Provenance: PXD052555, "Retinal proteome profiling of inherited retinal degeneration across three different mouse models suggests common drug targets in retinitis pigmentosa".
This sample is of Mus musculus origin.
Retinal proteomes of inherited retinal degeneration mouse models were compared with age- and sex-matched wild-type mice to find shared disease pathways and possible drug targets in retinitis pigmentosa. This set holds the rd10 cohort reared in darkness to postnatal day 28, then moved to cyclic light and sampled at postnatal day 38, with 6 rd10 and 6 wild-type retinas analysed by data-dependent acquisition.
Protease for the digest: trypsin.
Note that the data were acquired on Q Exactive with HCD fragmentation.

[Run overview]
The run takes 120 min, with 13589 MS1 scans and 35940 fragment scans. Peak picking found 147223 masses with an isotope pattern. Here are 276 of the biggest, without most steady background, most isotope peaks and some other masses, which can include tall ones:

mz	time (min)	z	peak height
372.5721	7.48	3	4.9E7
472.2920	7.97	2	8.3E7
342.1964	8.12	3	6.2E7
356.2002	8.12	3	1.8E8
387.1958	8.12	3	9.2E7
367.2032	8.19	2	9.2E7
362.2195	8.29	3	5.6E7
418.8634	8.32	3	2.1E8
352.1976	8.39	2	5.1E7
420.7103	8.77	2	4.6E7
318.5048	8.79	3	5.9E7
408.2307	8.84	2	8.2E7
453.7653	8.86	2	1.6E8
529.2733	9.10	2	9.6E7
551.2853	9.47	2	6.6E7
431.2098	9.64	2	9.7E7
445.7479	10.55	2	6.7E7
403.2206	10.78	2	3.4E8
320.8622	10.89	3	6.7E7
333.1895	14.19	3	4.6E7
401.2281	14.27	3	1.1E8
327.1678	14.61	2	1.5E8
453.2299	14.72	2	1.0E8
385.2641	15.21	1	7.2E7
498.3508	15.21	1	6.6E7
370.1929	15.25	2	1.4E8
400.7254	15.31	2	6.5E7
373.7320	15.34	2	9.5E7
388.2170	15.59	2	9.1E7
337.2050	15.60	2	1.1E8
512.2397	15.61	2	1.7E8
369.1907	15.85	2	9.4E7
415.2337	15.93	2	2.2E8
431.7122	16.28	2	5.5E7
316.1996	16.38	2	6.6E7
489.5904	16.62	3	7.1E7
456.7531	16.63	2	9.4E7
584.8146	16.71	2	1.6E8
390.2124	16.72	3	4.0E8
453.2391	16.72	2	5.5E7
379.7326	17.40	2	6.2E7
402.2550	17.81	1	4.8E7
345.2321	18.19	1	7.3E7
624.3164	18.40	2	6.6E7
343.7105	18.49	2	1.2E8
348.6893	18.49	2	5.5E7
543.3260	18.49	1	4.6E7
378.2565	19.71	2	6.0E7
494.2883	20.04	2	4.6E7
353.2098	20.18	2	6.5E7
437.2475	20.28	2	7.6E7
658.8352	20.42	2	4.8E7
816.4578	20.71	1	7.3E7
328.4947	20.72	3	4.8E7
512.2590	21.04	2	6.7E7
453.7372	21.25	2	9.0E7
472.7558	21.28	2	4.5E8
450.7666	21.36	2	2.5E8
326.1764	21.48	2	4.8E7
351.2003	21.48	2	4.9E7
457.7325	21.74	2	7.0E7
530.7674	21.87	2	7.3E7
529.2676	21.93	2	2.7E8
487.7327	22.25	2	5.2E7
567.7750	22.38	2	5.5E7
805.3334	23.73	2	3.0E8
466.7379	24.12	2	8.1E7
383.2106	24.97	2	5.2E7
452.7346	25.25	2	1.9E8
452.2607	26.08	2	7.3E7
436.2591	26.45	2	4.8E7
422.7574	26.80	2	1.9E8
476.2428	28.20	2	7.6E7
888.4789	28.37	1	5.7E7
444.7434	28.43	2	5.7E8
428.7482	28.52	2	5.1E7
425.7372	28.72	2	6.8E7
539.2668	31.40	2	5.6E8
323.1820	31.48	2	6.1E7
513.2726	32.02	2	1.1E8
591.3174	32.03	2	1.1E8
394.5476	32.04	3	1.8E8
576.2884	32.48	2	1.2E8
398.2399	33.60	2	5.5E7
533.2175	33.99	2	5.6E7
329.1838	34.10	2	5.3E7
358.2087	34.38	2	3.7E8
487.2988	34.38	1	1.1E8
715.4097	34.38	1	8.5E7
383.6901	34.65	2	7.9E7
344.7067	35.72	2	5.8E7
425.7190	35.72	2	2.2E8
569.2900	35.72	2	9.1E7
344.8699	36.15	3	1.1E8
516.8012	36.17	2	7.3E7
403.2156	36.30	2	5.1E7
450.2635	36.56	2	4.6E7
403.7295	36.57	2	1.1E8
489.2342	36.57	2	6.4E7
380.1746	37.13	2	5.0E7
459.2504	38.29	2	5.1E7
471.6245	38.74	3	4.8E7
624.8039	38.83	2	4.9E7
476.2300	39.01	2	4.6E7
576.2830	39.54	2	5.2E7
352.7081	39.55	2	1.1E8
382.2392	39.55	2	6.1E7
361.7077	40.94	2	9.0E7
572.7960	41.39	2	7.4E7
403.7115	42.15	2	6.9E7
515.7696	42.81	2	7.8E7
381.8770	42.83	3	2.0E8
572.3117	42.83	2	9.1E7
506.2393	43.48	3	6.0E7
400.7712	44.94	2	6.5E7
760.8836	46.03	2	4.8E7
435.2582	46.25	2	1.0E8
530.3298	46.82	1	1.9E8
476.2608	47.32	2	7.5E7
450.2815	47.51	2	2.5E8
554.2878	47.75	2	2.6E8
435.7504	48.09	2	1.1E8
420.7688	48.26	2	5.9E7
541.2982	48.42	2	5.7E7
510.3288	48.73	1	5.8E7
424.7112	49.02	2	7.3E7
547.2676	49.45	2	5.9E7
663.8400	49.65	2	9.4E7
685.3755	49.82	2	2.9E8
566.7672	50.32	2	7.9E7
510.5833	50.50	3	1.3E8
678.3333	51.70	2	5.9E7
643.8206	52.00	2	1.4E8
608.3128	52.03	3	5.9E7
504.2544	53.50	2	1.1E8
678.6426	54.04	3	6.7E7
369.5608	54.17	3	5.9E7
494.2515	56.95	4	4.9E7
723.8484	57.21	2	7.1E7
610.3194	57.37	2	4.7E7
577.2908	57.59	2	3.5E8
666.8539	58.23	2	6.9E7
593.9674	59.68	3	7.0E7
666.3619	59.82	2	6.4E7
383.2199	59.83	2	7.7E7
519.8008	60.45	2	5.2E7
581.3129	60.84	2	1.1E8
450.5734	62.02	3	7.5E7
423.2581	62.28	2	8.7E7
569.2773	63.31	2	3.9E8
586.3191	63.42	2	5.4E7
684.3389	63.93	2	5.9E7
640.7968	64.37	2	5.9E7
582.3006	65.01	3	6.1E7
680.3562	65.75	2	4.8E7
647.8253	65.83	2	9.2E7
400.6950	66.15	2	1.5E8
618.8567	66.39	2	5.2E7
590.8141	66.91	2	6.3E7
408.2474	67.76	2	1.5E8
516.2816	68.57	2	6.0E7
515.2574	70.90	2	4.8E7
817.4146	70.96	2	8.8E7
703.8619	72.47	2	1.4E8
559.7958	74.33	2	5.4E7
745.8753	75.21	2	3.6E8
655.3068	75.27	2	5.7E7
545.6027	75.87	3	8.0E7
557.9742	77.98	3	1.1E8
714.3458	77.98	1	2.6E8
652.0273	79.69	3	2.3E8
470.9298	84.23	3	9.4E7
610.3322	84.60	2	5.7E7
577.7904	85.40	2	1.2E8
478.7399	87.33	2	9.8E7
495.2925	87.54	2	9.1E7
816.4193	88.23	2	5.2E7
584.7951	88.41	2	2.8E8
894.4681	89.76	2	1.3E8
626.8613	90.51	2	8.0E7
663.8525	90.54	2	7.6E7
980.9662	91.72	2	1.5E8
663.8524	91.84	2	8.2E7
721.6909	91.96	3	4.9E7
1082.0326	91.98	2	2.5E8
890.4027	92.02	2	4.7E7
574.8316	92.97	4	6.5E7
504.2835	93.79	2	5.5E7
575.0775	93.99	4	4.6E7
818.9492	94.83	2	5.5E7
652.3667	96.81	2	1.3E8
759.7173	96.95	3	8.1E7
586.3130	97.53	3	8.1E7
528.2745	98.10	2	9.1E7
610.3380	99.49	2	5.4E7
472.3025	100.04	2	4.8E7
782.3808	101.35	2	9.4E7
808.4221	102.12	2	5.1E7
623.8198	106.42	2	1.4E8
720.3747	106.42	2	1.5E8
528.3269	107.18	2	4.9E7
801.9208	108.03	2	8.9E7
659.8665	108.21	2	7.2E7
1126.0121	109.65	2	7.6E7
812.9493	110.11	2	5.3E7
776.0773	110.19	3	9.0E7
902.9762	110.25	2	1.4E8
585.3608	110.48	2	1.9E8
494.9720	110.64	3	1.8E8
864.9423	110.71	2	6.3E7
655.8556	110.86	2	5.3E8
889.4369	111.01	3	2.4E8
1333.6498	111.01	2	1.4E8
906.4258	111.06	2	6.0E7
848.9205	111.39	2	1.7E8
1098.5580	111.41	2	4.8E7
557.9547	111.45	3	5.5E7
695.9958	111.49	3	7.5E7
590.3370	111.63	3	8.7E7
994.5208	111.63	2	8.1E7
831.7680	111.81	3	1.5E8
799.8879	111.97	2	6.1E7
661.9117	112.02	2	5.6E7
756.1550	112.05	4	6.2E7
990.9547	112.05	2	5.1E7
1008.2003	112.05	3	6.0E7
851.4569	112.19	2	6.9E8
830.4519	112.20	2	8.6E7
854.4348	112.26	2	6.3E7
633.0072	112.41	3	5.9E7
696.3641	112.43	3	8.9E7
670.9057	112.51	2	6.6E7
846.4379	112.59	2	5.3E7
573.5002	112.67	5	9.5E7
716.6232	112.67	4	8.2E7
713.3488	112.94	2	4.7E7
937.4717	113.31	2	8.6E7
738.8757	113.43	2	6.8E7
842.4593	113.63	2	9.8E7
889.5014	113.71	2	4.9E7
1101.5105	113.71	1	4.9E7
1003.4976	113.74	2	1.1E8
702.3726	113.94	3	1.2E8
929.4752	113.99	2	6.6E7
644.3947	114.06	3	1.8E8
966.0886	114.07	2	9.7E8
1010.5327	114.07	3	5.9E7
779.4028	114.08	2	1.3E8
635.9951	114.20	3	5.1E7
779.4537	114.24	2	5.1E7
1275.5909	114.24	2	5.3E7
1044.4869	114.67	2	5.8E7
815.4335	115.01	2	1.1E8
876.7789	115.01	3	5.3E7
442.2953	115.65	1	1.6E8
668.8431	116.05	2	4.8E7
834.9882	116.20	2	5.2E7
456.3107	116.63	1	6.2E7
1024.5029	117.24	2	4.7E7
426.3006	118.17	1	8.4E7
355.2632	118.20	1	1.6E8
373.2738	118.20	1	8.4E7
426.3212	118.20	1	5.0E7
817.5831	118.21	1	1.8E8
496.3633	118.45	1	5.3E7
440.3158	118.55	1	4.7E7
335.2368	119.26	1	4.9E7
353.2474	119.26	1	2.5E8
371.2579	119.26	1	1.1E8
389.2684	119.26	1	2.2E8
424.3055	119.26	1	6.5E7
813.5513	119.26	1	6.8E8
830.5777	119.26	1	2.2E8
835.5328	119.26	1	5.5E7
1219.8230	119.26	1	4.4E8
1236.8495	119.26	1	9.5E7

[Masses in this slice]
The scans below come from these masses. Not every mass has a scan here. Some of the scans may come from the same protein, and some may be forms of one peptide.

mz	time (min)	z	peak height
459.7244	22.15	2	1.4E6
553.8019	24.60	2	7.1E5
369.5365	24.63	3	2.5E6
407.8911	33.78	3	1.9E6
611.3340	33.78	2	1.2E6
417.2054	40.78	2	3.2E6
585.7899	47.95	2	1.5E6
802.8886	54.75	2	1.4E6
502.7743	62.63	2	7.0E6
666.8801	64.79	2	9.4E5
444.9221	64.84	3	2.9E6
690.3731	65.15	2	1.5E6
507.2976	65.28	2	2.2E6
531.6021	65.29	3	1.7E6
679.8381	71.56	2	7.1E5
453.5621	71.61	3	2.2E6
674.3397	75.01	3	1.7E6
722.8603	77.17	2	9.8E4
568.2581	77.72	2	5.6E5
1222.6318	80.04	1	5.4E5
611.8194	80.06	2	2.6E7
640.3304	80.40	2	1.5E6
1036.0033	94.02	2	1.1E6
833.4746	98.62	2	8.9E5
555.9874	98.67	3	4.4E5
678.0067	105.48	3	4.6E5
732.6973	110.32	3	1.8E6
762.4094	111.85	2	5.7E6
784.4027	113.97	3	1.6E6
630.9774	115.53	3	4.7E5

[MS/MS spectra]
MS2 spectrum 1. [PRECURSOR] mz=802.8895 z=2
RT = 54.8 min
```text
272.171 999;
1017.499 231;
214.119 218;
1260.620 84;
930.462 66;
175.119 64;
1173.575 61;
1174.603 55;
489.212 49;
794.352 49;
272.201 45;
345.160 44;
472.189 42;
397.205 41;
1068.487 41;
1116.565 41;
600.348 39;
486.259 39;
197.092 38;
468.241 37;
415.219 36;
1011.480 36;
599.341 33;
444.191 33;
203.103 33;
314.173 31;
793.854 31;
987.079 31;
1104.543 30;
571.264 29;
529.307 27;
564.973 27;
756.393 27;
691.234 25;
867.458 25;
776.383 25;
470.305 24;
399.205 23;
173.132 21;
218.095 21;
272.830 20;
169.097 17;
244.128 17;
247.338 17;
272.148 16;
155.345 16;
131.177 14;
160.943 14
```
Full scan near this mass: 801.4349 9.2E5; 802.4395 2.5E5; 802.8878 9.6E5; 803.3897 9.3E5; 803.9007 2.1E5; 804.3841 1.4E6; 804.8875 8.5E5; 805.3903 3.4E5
Candidate peptides:
1. VNMSGVSSSNGVVDPR [99%]
Fragment ions: y1 at 175.119, b2-NH3 at 197.092, b2 at 214.119, int(SGV) at 244.128, y2 at 272.171, int(VVD) at 314.173, b3 at 345.160, b5-NH3 at 472.189, b5 at 489.212, y7 at 756.393, y9 at 930.462, y10 at 1017.499, y11 at 1116.565, y12 at 1173.575, y13 at 1260.620

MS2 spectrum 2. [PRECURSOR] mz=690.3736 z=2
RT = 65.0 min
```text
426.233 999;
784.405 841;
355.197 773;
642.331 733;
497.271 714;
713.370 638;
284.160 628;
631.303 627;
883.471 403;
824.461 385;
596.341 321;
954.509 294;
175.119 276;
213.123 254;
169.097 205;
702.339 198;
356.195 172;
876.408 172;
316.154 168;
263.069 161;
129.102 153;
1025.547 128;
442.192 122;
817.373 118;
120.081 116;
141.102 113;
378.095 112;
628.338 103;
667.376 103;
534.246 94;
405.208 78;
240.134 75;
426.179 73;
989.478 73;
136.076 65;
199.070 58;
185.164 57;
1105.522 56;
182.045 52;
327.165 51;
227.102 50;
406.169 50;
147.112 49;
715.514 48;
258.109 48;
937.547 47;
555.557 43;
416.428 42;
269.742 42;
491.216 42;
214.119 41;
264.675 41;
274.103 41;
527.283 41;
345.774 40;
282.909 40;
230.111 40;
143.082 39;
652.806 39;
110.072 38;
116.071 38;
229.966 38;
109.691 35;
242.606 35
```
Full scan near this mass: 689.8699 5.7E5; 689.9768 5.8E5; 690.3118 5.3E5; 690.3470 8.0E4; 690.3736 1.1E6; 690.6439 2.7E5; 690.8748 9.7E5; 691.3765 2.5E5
Candidate peptides:
1. [Acetyl]-AVAAAAVAAPAGGGGAR [99%]
Fragment ions: int(AP-CO) at 141.102, int(AA) at 143.082, int(AP) at 169.097, y1 at 175.119, b2 at 213.123, int(AAA) at 214.119, int(AAP) at 240.134, b3 at 284.160, b4 at 355.197, b5 at 426.233, b6 at 497.271, b7 at 596.341, y8 at 642.331, b8 at 667.376, y9 at 713.370, y10 at 784.405, y11 at 883.471, y12 at 954.509, y13 at 1025.547
Likely co-fragmented peptide: KVQEEFDIDM[Oxidation]DAPETER, 3+, precursor 689.98. Ions: y3 at 405.208, y4 at 534.246, y5 at 631.303, y6 at 702.339, b7 at 876.408

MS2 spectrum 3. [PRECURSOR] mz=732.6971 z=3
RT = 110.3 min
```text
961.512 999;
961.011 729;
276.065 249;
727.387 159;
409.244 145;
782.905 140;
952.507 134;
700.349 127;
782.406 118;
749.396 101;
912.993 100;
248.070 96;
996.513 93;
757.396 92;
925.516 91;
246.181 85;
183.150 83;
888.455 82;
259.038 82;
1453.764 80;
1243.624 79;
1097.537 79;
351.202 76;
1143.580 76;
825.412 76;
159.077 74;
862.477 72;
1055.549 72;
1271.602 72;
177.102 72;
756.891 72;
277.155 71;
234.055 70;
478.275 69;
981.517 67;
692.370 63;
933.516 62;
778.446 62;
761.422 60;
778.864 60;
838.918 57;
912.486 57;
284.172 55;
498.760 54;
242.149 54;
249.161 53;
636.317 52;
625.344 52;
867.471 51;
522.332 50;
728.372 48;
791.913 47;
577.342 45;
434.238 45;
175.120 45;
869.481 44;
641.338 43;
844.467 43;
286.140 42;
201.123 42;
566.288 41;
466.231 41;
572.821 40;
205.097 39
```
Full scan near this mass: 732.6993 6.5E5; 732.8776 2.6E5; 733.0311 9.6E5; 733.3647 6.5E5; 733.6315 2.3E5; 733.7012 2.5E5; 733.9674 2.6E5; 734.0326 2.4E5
Candidate peptides:
1. DC[Carbamidomethyl]PSGRLNLEEFQQLYVK [90%]
Fragment ions: y2 at 246.181, a2 at 248.070, b2 at 276.065, y3 at 409.244, y4 at 522.332, int(PSGRLN) at 625.344, y6-NH3 at 761.422, y6 at 778.446, y15²⁺ at 912.486, y15²⁺+i at 912.993, y7 at 925.516, y16-NH3²⁺ at 952.507, y16²⁺ at 961.011, y16²⁺+i at 961.512

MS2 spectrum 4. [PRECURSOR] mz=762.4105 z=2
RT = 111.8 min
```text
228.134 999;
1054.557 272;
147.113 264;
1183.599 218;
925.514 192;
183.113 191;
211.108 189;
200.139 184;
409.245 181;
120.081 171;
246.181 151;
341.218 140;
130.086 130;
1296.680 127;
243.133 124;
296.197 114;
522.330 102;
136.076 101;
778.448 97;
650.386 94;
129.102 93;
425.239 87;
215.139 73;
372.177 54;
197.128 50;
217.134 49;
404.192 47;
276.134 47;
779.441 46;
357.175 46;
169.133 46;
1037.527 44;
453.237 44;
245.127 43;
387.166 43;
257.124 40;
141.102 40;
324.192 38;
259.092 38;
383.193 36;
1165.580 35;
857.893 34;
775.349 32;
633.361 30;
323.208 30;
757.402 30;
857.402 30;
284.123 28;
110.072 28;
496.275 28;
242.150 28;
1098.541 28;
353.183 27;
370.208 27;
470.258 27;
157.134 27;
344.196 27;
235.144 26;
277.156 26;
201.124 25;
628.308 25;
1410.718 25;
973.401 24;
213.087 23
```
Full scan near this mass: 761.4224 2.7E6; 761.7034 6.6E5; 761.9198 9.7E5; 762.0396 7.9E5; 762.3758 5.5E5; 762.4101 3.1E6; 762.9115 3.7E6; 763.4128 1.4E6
Relative to scan 3, this peptide measures about 672.26 Da lighter. The peaks in common include scan 3's y2, y3, y4, y6 and y7.
Candidate peptides:
1. LNLEEFQQLYVK [99%]
Fragment ions: imm F at 120.081, y1-H2O at 129.102, y1-NH3 at 130.086, imm Y at 136.076, y1 at 147.113, a2 at 200.139, b2-NH3 at 211.108, int(LE-CO) at 215.139, b2 at 228.134, int(QL) at 242.150, int(LE) at 243.133, y2 at 246.181, int(QQ) at 257.124, int(EE) at 259.092, int(FQ) at 276.134, int(LY) at 277.156, b3-H2O at 323.208, b3-NH3 at 324.192, b3 at 341.218, int(NLE) at 357.175, int(QQL) at 370.208, int(LEE) at 372.177, int(FQQ) at 404.192, y3 at 409.245, b4-NH3 at 453.237, b4 at 470.258, y4 at 522.330, y5-NH3 at 633.361, y5 at 650.386, y6 at 778.448, b7-NH3 at 857.402, y7 at 925.514, y8-NH3 at 1037.527, y8 at 1054.557, b9-NH3 at 1098.541, y9-H2O at 1165.580, y9 at 1183.599, y10 at 1296.680, y11 at 1410.718

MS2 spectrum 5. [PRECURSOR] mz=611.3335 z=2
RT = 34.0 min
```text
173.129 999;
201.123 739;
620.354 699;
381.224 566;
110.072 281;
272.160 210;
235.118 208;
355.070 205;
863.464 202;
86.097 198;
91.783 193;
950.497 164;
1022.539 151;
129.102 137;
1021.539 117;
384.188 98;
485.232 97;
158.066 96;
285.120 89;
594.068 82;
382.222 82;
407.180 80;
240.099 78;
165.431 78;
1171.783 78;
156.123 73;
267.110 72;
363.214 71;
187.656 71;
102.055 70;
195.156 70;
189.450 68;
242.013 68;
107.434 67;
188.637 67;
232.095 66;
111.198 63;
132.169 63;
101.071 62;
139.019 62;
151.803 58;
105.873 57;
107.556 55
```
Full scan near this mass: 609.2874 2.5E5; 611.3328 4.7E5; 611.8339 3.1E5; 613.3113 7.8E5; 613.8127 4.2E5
Candidate peptides:
1. SLASGSVPAAPHK [90%]
Fragment ions: imm L/I at 86.097, imm H at 110.072, y1-H2O at 129.102, a2 at 173.129, b2 at 201.123, int(PH) at 235.118, b3 at 272.160, y3-H2O at 363.214, y3 at 381.224, b6-H2O at 485.232, y6 at 620.354, y9 at 863.464, y10 at 950.497, y11 at 1021.539

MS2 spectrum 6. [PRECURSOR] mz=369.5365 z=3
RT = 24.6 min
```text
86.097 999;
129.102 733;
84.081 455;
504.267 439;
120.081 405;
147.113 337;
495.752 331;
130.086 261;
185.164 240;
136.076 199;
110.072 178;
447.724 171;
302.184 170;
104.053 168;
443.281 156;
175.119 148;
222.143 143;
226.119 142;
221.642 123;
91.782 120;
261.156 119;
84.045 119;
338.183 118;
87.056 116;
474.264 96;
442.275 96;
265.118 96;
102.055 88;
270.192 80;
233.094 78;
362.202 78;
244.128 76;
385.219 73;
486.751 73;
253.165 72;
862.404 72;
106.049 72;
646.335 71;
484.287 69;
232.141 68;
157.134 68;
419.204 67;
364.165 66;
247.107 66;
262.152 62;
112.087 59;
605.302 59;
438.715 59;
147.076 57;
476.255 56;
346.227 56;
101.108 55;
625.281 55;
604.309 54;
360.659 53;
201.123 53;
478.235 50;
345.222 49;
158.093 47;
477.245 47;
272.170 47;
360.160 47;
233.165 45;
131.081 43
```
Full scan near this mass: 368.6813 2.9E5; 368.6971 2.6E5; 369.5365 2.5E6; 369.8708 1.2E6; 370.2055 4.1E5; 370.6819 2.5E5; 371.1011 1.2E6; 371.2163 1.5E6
Candidate peptides:
1. VIRDFNTNK [99%]
Fragment ions: imm K-NH3 at 84.081, imm L/I at 86.097, imm N at 87.056, imm K at 101.108, imm R-NH3 at 112.087, imm F at 120.081, y1-H2O at 129.102, y1-NH3 at 130.086, y2²⁺ at 131.081, y1 at 147.113, a2 at 185.164, y2-NH3 at 244.128, y2 at 261.156, int(IR) at 270.192, y3 at 362.202, int(IRD) at 385.219, int(RDF) at 419.204, y7-H2O²⁺ at 438.715, y7²⁺ at 447.724, b4 at 484.287, y8-NH3²⁺ at 495.752, y8²⁺ at 504.267, y5-H2O at 605.302

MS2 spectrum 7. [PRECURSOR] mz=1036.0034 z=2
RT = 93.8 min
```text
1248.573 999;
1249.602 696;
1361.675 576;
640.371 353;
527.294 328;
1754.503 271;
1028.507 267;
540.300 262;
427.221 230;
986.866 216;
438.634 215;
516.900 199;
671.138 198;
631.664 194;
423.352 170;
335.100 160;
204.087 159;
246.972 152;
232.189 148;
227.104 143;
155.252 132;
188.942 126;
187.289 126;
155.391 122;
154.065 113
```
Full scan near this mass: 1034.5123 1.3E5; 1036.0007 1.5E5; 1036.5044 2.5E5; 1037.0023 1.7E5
Candidate peptides:
1. GPEPDTIIGYSGEDLPSAPR [90%]
Fragment ions: int(PDTI) at 427.221, y5 at 527.294, int(PDTII) at 540.300, y6 at 640.371, y10 at 1028.507, y12 at 1248.573, y13 at 1361.675

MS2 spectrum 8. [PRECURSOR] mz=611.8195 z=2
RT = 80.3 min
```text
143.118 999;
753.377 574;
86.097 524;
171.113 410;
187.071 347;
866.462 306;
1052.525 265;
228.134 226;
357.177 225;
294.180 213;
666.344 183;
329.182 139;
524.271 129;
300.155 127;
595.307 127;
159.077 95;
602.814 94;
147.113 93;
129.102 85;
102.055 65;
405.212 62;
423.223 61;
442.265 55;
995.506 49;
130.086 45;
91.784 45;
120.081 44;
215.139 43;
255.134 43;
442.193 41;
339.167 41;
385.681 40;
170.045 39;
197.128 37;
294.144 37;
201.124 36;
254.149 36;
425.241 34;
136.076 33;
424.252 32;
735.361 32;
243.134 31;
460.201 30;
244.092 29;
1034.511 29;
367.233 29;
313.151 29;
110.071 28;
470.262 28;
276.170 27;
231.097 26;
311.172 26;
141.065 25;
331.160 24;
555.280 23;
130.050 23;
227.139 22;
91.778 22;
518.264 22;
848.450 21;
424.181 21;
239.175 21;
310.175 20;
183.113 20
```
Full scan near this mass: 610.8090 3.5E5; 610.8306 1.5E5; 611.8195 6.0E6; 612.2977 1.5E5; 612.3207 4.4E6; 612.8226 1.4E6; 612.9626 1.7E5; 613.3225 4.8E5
Candidate peptides:
1. GLGEISAATEFK [99%]
Fragment ions: imm L/I at 86.097, imm E at 102.055, imm F at 120.081, y1-H2O at 129.102, y1-NH3 at 130.086, int(SA-H2O) at 141.065, a2 at 143.118, y1 at 147.113, int(SA) at 159.077, b2 at 171.113, int(IS-H2O) at 183.113, int(GE) at 187.071, int(IS) at 201.124, int(EI-CO) at 215.139, b3 at 228.134, int(TE) at 231.097, int(EI) at 243.134, y2-H2O at 276.170, y2 at 294.180, int(LGE) at 300.155, a4 at 329.182, int(SAAT) at 331.160, b4-H2O at 339.167, b4 at 357.177, y3-H2O at 405.212, y3 at 423.223, a5 at 442.265, b5 at 470.262, y4 at 524.271, y5 at 595.307, precursor-H2O²⁺ at 602.814, y6 at 666.344, y7-H2O at 735.361, y7 at 753.377, y8-H2O at 848.450, y8 at 866.462, y9 at 995.506, y10-H2O at 1034.511, y10 at 1052.525

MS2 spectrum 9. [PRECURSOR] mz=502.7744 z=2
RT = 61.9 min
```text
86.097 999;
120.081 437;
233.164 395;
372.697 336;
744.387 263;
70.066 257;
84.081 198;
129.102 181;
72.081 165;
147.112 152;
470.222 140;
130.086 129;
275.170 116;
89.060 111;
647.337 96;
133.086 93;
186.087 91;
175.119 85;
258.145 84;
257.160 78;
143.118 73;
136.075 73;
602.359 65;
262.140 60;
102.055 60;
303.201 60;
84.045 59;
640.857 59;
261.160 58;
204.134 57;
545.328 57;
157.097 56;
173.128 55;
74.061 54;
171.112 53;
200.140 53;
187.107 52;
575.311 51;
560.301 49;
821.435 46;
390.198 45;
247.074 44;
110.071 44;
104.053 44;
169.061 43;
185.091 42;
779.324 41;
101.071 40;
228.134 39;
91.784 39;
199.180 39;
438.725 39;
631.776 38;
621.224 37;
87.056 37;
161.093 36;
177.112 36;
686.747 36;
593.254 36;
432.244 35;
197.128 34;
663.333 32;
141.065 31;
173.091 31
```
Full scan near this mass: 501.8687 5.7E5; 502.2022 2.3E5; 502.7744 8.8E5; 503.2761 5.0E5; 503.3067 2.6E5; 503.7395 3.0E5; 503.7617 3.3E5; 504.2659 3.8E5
Candidate peptides:
1. LFPSGLDQK [99%]
Fragment ions: imm P at 70.066, imm Q-NH3 at 84.045, imm K-NH3 at 84.081, imm L/I at 86.097, imm Q at 101.071, imm F at 120.081, y1-H2O at 129.102, y1-NH3 at 130.086, int(GL-CO) at 143.118, y1 at 147.112, int(PS-CO) at 157.097, int(GL) at 171.112, int(PS) at 185.091, a2 at 233.164, y2-H2O at 257.160, y2-NH3 at 258.145, b2 at 261.160, y2 at 275.170, y7²⁺ at 372.697, y3 at 390.198, int(PSGLD) at 470.222, y5 at 560.301, y6 at 647.337, y7 at 744.387

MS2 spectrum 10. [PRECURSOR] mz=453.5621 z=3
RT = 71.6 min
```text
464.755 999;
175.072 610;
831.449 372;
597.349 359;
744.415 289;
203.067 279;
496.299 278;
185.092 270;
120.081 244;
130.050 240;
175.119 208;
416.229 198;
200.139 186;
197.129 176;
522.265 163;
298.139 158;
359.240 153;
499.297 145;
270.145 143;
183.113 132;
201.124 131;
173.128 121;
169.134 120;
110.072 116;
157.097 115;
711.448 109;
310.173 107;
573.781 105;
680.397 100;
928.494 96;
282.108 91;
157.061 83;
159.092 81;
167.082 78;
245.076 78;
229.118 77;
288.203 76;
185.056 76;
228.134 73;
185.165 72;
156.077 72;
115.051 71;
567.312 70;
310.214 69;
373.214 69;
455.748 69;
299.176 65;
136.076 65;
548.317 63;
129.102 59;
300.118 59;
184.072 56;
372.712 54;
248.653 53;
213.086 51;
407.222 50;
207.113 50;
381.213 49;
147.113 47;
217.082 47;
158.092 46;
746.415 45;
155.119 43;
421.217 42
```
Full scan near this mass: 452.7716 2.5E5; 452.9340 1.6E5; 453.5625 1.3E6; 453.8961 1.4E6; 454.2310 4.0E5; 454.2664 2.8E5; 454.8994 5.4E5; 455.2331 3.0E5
Candidate peptides:
1. DSLDPSFTHALR [99%]
Fragment ions: imm H at 110.072, imm F at 120.081, int(PS-CO) at 157.097, y1-NH3 at 158.092, int(PS-H2O) at 167.082, int(SL-CO) at 173.128, a2 at 175.072, y1 at 175.119, int(SL-H2O) at 183.113, b2-H2O at 185.056, int(PS) at 185.092, int(SL) at 201.124, b2 at 203.067, int(DP) at 213.086, int(LD) at 229.118, y4²⁺ at 248.653, int(DPS-H2O) at 282.108, y2 at 288.203, b3-H2O at 298.139, y5²⁺ at 299.176, int(DPS) at 300.118, y3 at 359.240, y6²⁺ at 372.712, y7-H2O²⁺ at 407.222, y7²⁺ at 416.229, y8-H2O²⁺ at 455.748, y8²⁺ at 464.755, y4 at 496.299, y9²⁺ at 522.265, y5 at 597.349, y6 at 744.415, y7 at 831.449, y8 at 928.494

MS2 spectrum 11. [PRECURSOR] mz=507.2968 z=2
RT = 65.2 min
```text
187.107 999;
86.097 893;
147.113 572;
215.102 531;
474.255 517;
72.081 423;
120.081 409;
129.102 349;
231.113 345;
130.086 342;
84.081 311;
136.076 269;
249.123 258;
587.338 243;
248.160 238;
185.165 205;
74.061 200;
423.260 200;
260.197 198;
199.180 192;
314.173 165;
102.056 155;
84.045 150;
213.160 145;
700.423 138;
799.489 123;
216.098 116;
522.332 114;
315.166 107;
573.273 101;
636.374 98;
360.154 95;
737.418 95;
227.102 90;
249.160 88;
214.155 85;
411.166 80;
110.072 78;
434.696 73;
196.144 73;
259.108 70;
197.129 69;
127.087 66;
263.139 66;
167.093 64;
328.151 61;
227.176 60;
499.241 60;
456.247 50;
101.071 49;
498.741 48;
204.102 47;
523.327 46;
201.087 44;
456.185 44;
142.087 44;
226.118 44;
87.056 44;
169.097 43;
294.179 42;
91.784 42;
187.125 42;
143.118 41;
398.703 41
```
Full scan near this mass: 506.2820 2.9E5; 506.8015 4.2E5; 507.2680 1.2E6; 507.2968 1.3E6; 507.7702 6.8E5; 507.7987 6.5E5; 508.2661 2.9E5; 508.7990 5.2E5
Candidate peptides:
1. DVVILPETK [99%]
Fragment ions: imm V at 72.081, imm T at 74.061, imm E-H2O at 84.045, imm K-NH3 at 84.081, imm L/I at 86.097, imm E at 102.056, y1-H2O at 129.102, y1-NH3 at 130.086, y1 at 147.113, int(VI-CO) at 185.165, a2 at 187.107, int(IL-CO) at 199.180, int(VI) at 213.160, b2 at 215.102, int(PE) at 227.102, int(IL) at 227.176, y2 at 248.160, b3 at 314.173, int(PET) at 328.151, y4-H2O at 456.247, y4 at 474.255, b5-H2O at 522.332, y5 at 587.338, y6 at 700.423, y7 at 799.489

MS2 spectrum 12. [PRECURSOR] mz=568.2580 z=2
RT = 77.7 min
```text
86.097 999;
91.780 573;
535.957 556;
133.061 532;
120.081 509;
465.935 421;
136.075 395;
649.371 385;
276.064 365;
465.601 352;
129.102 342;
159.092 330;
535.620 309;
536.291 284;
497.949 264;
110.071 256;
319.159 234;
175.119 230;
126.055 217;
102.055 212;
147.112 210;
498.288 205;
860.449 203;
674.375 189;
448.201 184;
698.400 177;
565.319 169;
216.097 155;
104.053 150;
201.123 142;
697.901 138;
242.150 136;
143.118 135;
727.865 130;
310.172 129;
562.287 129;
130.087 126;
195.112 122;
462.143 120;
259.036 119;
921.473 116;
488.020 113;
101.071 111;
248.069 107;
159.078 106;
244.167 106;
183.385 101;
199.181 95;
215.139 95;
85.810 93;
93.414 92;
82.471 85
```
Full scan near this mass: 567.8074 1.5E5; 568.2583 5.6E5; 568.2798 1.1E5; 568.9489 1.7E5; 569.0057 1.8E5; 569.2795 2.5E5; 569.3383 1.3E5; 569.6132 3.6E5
Candidate peptides:
1. DC[Carbamidomethyl]WLIEGDK [98%]
Fragment ions: imm L/I at 86.097, imm E at 102.055, y1-H2O at 129.102, y1-NH3 at 130.087, y1 at 147.112, imm W at 159.092, a2 at 248.069, b2 at 276.064, y3 at 319.159, y4 at 448.201, b3 at 462.143, y6 at 674.375, y7 at 860.449

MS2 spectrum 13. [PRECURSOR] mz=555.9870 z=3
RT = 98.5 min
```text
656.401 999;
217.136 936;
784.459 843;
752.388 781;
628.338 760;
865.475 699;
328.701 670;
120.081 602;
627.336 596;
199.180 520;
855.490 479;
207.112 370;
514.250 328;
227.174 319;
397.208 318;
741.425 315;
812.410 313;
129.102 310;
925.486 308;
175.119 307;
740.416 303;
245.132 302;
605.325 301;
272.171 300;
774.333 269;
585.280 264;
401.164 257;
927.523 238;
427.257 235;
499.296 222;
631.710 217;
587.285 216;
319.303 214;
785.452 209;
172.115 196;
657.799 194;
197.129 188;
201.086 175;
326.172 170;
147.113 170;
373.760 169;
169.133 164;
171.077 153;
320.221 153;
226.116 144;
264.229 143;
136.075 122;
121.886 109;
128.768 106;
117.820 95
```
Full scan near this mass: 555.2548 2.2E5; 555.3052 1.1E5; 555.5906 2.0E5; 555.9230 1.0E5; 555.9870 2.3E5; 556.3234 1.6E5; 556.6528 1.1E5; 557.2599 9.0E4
Candidate peptides:
1. IIAEEAIAAGAPVEALK [99%]
Fragment ions: y1-H2O at 129.102, y1 at 147.113, a2 at 199.180, b2 at 227.174, int(PVE) at 326.172, y6²⁺ at 328.701, int(APVE) at 397.208, b4 at 427.257, b6 at 627.336, y6 at 656.401, b7 at 740.416, y8 at 784.459, y9 at 855.490

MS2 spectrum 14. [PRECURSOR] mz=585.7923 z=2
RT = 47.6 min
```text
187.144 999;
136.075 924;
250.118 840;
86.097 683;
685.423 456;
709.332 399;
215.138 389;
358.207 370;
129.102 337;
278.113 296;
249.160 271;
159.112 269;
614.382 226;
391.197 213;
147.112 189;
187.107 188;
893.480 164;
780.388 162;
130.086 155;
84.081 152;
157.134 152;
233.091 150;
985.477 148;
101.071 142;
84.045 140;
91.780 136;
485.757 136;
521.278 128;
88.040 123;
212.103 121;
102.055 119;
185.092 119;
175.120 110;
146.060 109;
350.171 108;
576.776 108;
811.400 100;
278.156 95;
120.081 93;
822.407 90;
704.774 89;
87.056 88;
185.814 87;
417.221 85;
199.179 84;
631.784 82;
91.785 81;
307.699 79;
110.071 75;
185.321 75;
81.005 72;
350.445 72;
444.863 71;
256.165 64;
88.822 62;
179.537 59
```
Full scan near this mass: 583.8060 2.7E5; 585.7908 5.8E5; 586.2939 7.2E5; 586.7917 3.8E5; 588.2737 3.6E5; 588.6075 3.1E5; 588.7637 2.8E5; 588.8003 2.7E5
Candidate peptides:
1. NYLASTYPNK [99%]
Fragment ions: imm K-NH3 at 84.081, imm L/I at 86.097, a1 at 87.056, y1-H2O at 129.102, y1-NH3 at 130.086, imm Y at 136.075, y1 at 147.112, a2 at 250.118, b2 at 278.113, y3 at 358.207, b3 at 391.197, y7 at 780.388, y8 at 893.480

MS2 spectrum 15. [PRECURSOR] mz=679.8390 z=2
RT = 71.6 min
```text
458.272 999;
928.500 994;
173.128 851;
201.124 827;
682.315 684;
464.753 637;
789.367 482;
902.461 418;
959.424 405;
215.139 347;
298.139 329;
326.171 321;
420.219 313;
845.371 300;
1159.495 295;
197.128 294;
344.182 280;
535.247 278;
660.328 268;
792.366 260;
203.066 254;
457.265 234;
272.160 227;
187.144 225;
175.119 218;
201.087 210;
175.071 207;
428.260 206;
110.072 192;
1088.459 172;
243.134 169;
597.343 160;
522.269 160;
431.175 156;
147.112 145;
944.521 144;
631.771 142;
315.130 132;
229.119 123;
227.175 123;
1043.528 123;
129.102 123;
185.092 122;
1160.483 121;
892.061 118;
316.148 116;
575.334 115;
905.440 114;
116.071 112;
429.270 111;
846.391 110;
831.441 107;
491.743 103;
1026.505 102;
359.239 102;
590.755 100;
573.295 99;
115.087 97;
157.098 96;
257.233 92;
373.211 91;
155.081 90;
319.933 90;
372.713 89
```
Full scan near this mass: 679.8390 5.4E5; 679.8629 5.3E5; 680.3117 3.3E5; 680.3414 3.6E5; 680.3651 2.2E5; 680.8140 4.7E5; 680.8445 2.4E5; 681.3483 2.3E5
Same neutral mass as scan 10, at another charge and at about the same time. Shared peaks include scan 10's y1, y3, y5, y6²⁺, y7, y8, y8²⁺ and y9²⁺.
Candidate peptides:
1. DSLDPSFTHALR [99%]
Fragment ions: imm H at 110.072, a2 at 175.071, y1 at 175.119, b2 at 203.066, b3-H2O at 298.139, b3 at 316.148, int(LDP) at 326.171, y3 at 359.239, y6²⁺ at 372.713, b4 at 431.175, y8²⁺ at 464.753, y9²⁺ at 522.269, y5 at 597.343, y7 at 831.441, b8-H2O at 845.371, y8 at 928.500, y9-NH3 at 1026.505, y9 at 1043.528

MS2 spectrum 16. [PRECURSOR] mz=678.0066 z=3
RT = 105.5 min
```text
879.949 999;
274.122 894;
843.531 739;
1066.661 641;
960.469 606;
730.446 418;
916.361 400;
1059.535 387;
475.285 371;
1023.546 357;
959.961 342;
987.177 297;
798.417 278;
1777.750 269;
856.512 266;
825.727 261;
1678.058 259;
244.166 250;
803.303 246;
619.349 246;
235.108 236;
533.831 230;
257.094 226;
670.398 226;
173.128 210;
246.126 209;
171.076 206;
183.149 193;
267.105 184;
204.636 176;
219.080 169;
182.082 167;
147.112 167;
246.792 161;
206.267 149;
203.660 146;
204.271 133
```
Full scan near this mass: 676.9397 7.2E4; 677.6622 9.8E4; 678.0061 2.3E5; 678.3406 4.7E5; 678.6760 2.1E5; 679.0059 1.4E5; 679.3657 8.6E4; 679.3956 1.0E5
Candidate peptides:
1. IC[Carbamidomethyl]YEEDEHILGVVGGTLK [90%]
Fragment ions: y1 at 147.112, a2 at 246.126, b2 at 274.122, y5 at 475.285, y8 at 730.446, y15²⁺ at 798.417, y9 at 843.531, y16²⁺ at 879.949, y17²⁺ at 959.961, y17²⁺+i at 960.469

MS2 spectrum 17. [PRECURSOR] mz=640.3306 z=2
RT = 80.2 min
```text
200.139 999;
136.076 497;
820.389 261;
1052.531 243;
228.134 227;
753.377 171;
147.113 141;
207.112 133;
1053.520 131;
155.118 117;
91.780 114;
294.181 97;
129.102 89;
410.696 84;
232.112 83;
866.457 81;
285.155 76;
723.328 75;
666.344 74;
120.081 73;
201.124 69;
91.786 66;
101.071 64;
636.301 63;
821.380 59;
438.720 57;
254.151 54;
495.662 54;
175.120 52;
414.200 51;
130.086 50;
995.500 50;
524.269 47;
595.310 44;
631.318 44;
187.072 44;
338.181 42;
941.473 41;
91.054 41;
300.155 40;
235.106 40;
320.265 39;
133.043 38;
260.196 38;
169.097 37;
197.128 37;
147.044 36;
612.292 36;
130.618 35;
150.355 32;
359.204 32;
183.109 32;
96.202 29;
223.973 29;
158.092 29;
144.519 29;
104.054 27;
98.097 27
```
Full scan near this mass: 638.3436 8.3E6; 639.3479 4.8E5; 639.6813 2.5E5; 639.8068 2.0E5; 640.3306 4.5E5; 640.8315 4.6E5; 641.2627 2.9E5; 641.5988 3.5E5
Relative to scan 8, the neutral mass is about 57.02 Da heavier. Recurring here: that scan's y2, y4, y5, y6, y7, y8, y9 and y10. Shifted by that mass: that scan's b2 to 228.134, b3 to 285.155, b4 to 414.200.
Candidate peptides:
1. [Carbamidomethyl]-GLGEISAATEFK [70%]
2. other [30%]
Fragment ions: imm F at 120.081, y1-H2O at 129.102, y1-NH3 at 130.086, y1 at 147.113, int(GE) at 187.072, a2 at 200.139, int(IS) at 201.124, b2 at 228.134, b3 at 285.155, y2 at 294.181, int(LGE) at 300.155, b4 at 414.200, y4 at 524.269, y5 at 595.310, precursor-H2O²⁺ at 631.318, y6 at 666.344, y7 at 753.377, y8 at 866.457, y9 at 995.500, y10 at 1052.531

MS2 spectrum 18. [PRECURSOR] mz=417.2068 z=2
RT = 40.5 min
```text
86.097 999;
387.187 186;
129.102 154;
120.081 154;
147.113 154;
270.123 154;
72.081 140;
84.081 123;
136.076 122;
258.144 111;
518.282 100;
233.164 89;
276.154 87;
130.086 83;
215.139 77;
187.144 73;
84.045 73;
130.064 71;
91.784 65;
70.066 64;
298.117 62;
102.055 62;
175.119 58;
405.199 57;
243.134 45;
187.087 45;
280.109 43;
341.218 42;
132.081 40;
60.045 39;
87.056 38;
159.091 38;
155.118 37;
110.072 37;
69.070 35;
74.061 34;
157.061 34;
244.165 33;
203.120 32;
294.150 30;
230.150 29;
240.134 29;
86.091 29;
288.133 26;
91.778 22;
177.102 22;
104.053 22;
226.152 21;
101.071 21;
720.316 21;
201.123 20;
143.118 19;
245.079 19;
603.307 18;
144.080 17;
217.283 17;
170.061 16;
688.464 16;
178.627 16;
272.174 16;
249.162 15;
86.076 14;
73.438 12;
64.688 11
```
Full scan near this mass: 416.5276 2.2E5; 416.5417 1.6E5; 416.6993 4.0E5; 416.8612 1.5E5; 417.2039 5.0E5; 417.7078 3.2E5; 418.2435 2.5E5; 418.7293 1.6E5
Candidate peptides: unidentified

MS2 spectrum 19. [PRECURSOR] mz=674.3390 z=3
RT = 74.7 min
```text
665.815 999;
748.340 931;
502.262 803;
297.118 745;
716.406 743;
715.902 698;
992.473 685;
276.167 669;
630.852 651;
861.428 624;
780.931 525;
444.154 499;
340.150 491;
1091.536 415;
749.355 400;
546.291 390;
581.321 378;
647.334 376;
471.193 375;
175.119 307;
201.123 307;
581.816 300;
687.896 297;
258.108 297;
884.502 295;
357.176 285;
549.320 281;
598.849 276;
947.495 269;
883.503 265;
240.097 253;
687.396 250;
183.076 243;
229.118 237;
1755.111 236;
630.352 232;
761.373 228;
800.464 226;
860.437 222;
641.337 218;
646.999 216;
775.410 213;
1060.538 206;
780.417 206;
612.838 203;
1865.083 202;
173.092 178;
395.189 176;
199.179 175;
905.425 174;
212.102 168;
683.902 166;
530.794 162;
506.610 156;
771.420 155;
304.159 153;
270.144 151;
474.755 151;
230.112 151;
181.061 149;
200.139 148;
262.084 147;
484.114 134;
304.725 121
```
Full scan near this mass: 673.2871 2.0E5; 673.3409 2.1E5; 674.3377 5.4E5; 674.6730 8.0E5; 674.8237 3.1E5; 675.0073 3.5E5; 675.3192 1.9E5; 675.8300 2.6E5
Candidate peptides:
1. EANM[Oxidation]EGIVTIM[Oxidation]GLKPETR [99%]
Fragment ions: a2 at 173.092, y1 at 175.119, b2-H2O at 183.076, y2 at 276.167, b3-H2O at 297.118, b4-H2O at 444.154, y4 at 502.262, y9²⁺ at 530.794, y10-CH4SO²⁺ at 549.320, y10²⁺ at 581.321, y11-CH4SO²⁺ at 598.849, y5 at 630.352, y11²⁺ at 630.852, y13-CH4SO²⁺ at 683.902, y12²⁺ at 687.396, y12²⁺+i at 687.896, y13²⁺ at 715.902, y13²⁺+i at 716.406, y14-H2O²⁺ at 771.420, y14²⁺ at 780.417, y7 at 800.464, y8-CH4SO at 883.503, y8-CH4SO+i at 884.502, y8 at 947.495

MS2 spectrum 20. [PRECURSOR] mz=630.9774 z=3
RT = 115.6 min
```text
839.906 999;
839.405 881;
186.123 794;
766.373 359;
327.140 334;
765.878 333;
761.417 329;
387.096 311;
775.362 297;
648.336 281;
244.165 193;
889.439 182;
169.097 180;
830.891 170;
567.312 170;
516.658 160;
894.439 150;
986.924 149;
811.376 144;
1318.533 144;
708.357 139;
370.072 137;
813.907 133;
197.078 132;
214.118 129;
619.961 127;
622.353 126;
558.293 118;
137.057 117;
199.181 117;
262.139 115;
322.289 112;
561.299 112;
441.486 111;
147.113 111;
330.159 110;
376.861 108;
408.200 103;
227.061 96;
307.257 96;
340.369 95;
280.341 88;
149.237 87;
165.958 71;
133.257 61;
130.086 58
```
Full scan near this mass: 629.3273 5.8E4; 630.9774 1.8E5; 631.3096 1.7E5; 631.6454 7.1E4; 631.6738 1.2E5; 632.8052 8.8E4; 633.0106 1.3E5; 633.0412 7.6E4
Candidate peptides:
1. NVFDEAILAALEPPEPK with a calcium ion in place of two protons (+37.947 Da) (unlocalised) [40%]
2. other [60%]
Fragment ions: y1-NH3 at 130.086, y1 at 147.113, a2 at 186.123, b2 at 214.118, y2 at 244.165, y5 at 567.312, y13²⁺ at 708.357, y14²⁺ at 765.878, y14²⁺+i at 766.373, y15-NH3²⁺ at 830.891, y15²⁺ at 839.405, y15²⁺+i at 839.906

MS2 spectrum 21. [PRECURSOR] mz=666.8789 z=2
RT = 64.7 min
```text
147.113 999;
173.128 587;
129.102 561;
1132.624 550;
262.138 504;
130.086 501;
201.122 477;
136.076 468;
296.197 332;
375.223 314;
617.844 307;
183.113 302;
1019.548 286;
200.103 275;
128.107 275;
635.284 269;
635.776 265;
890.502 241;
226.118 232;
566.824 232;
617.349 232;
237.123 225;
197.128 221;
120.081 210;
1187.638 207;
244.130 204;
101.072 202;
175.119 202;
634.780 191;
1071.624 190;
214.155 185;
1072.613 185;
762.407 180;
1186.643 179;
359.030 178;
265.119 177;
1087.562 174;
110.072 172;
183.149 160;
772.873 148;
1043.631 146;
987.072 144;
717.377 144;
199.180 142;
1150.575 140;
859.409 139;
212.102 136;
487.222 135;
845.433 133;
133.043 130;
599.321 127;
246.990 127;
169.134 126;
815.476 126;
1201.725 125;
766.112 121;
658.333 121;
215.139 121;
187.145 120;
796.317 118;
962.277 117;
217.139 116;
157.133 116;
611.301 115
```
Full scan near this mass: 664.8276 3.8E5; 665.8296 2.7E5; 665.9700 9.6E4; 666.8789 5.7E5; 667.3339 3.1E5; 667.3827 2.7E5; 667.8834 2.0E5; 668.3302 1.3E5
Candidate peptides:
1. VTLEYRPVIDK [99%]
Fragment ions: y1-H2O at 129.102, y1-NH3 at 130.086, imm Y at 136.076, y1 at 147.113, int(PV-CO) at 169.134, a2 at 173.128, b2-H2O at 183.113, int(TL-CO) at 187.145, int(PV) at 197.128, b2 at 201.122, int(TL) at 215.139, y2-H2O at 244.130, y2 at 262.138, b3-H2O at 296.197, y3 at 375.223, y9²⁺ at 566.824, y10²⁺ at 617.349, b6 at 762.407, y7 at 890.502, y8 at 1019.548, b9 at 1071.624, y9 at 1132.624, b10 at 1186.643, b10+i at 1187.638

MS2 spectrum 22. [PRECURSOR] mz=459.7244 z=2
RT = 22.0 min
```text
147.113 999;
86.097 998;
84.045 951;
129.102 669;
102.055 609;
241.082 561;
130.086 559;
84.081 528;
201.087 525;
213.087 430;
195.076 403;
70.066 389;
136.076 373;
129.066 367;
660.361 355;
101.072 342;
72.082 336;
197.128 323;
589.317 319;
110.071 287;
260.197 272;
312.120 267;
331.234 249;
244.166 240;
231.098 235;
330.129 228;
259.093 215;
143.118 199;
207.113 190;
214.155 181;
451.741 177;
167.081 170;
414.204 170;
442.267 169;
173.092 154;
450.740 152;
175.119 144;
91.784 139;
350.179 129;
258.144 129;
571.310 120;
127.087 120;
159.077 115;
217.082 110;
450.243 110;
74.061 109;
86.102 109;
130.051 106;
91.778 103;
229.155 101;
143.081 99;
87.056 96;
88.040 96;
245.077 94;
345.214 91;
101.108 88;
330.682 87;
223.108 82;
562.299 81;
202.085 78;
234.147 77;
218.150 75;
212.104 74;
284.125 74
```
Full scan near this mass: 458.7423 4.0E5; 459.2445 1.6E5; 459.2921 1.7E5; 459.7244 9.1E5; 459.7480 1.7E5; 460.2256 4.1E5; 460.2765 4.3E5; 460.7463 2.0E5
Candidate peptides:
1. EEAEEALK [99%]
Fragment ions: imm E-H2O at 84.045, imm K-NH3 at 84.081, imm L/I at 86.097, imm K at 101.108, a1 at 102.055, y1-H2O at 129.102, y1-NH3 at 130.086, y1 at 147.113, a2 at 231.098, b2-H2O at 241.082, b2 at 259.093, y2 at 260.197, b3-H2O at 312.120, b3 at 330.129, y6²⁺ at 330.682, y3 at 331.234, y4-H2O at 442.267, y5-H2O at 571.310, y5 at 589.317, y6 at 660.361

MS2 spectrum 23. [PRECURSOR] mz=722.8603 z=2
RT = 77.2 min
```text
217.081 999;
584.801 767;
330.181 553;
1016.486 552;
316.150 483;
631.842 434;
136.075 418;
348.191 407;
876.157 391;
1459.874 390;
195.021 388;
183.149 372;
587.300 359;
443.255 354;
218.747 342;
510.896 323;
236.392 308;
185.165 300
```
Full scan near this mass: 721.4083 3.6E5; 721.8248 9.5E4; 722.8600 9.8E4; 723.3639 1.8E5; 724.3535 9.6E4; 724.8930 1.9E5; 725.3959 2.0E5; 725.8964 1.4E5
Candidate peptides:
1. SEVLNIDSPDLDK [90%]
Fragment ions: b2 at 217.081, b3 at 316.150, y5 at 587.300, y9 at 1016.486

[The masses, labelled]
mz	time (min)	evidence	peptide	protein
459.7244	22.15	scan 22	EEAEEALK	Srrt
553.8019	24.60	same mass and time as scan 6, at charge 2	VIRDFNTNK	Elavl1 (or a close relative)
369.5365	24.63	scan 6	VIRDFNTNK	Elavl1 (or a close relative)
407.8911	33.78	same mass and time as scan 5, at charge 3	SLASGSVPAAPHK	Map4
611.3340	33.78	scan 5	SLASGSVPAAPHK	Map4
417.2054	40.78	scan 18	unknown	-
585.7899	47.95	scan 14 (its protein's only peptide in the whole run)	NYLASTYPNK	Slc6a20a (or a close relative) (rests on one peptide)
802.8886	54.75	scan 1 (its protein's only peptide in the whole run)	VNMSGVSSSNGVVDPR	Ube2v1 (rests on one peptide)
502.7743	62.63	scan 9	LFPSGLDQK	Calr
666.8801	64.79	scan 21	VTLEYRPVIDK	Sdha
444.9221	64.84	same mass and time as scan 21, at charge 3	VTLEYRPVIDK	Sdha
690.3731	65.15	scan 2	[Acetyl]-AVAAAAVAAPAGGGGAR	Sntb1
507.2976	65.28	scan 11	DVVILPETK	Map4
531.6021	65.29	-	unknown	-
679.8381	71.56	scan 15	DSLDPSFTHALR	Khdrbs3
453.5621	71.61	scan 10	DSLDPSFTHALR	Khdrbs3
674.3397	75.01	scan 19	EANM[Oxidation]EGIVTIM[Oxidation]GLKPETR	Ncam1
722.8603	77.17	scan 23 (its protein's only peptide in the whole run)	SEVLNIDSPDLDK	Tyw5 (rests on one peptide)
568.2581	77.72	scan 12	DC[Carbamidomethyl]WLIEGDK	Elfn1 (or a close relative)
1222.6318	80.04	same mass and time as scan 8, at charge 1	GLGEISAATEFK	Ncam1
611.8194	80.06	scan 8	GLGEISAATEFK	Ncam1
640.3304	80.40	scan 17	[Carbamidomethyl]-GLGEISAATEFK (uncertain)	Ncam1, if the peptide is right
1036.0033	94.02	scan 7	GPEPDTIIGYSGEDLPSAPR	Nfasc
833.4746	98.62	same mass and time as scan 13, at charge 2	IIAEEAIAAGAPVEALK	Gucy1a1
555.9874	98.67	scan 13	IIAEEAIAAGAPVEALK	Gucy1a1
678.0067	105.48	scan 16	IC[Carbamidomethyl]YEEDEHILGVVGGTLK	Gucy1a1
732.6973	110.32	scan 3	DC[Carbamidomethyl]PSGRLNLEEFQQLYVK	Vsnl1
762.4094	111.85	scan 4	LNLEEFQQLYVK	Vsnl1
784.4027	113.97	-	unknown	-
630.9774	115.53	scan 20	NVFDEAILAALEPPEPK and a calcium ion in place of two protons (+37.947 Da), position not fixed by the fragments (only a guess)	Cdc42, if the peptide is right

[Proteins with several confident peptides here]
- Scans 3 and 4: 2 peptides of Visinin-like protein 1 (Vsnl1, P62761). These scans cover residues 37-54 of its 191 residues.
- Scans 5 and 11: 2 peptides of Microtubule-associated protein 4 (Map4, P27546). These scans cover residues 487-495 and 713-725 of its 1125 residues.
- Scans 8 and 19: 2 peptides of Neural cell adhesion molecule 1 (Ncam1, P13595). These scans cover residues 555-572 and 584-595 of its 1115 residues. Scan 17 may belong here too.
- Scans 13 and 16: 2 peptides of Guanylate cyclase soluble subunit alpha-1 (Gucy1a1, Q9ERL9). These scans cover residues 117-133 and 143-160 of its 691 residues.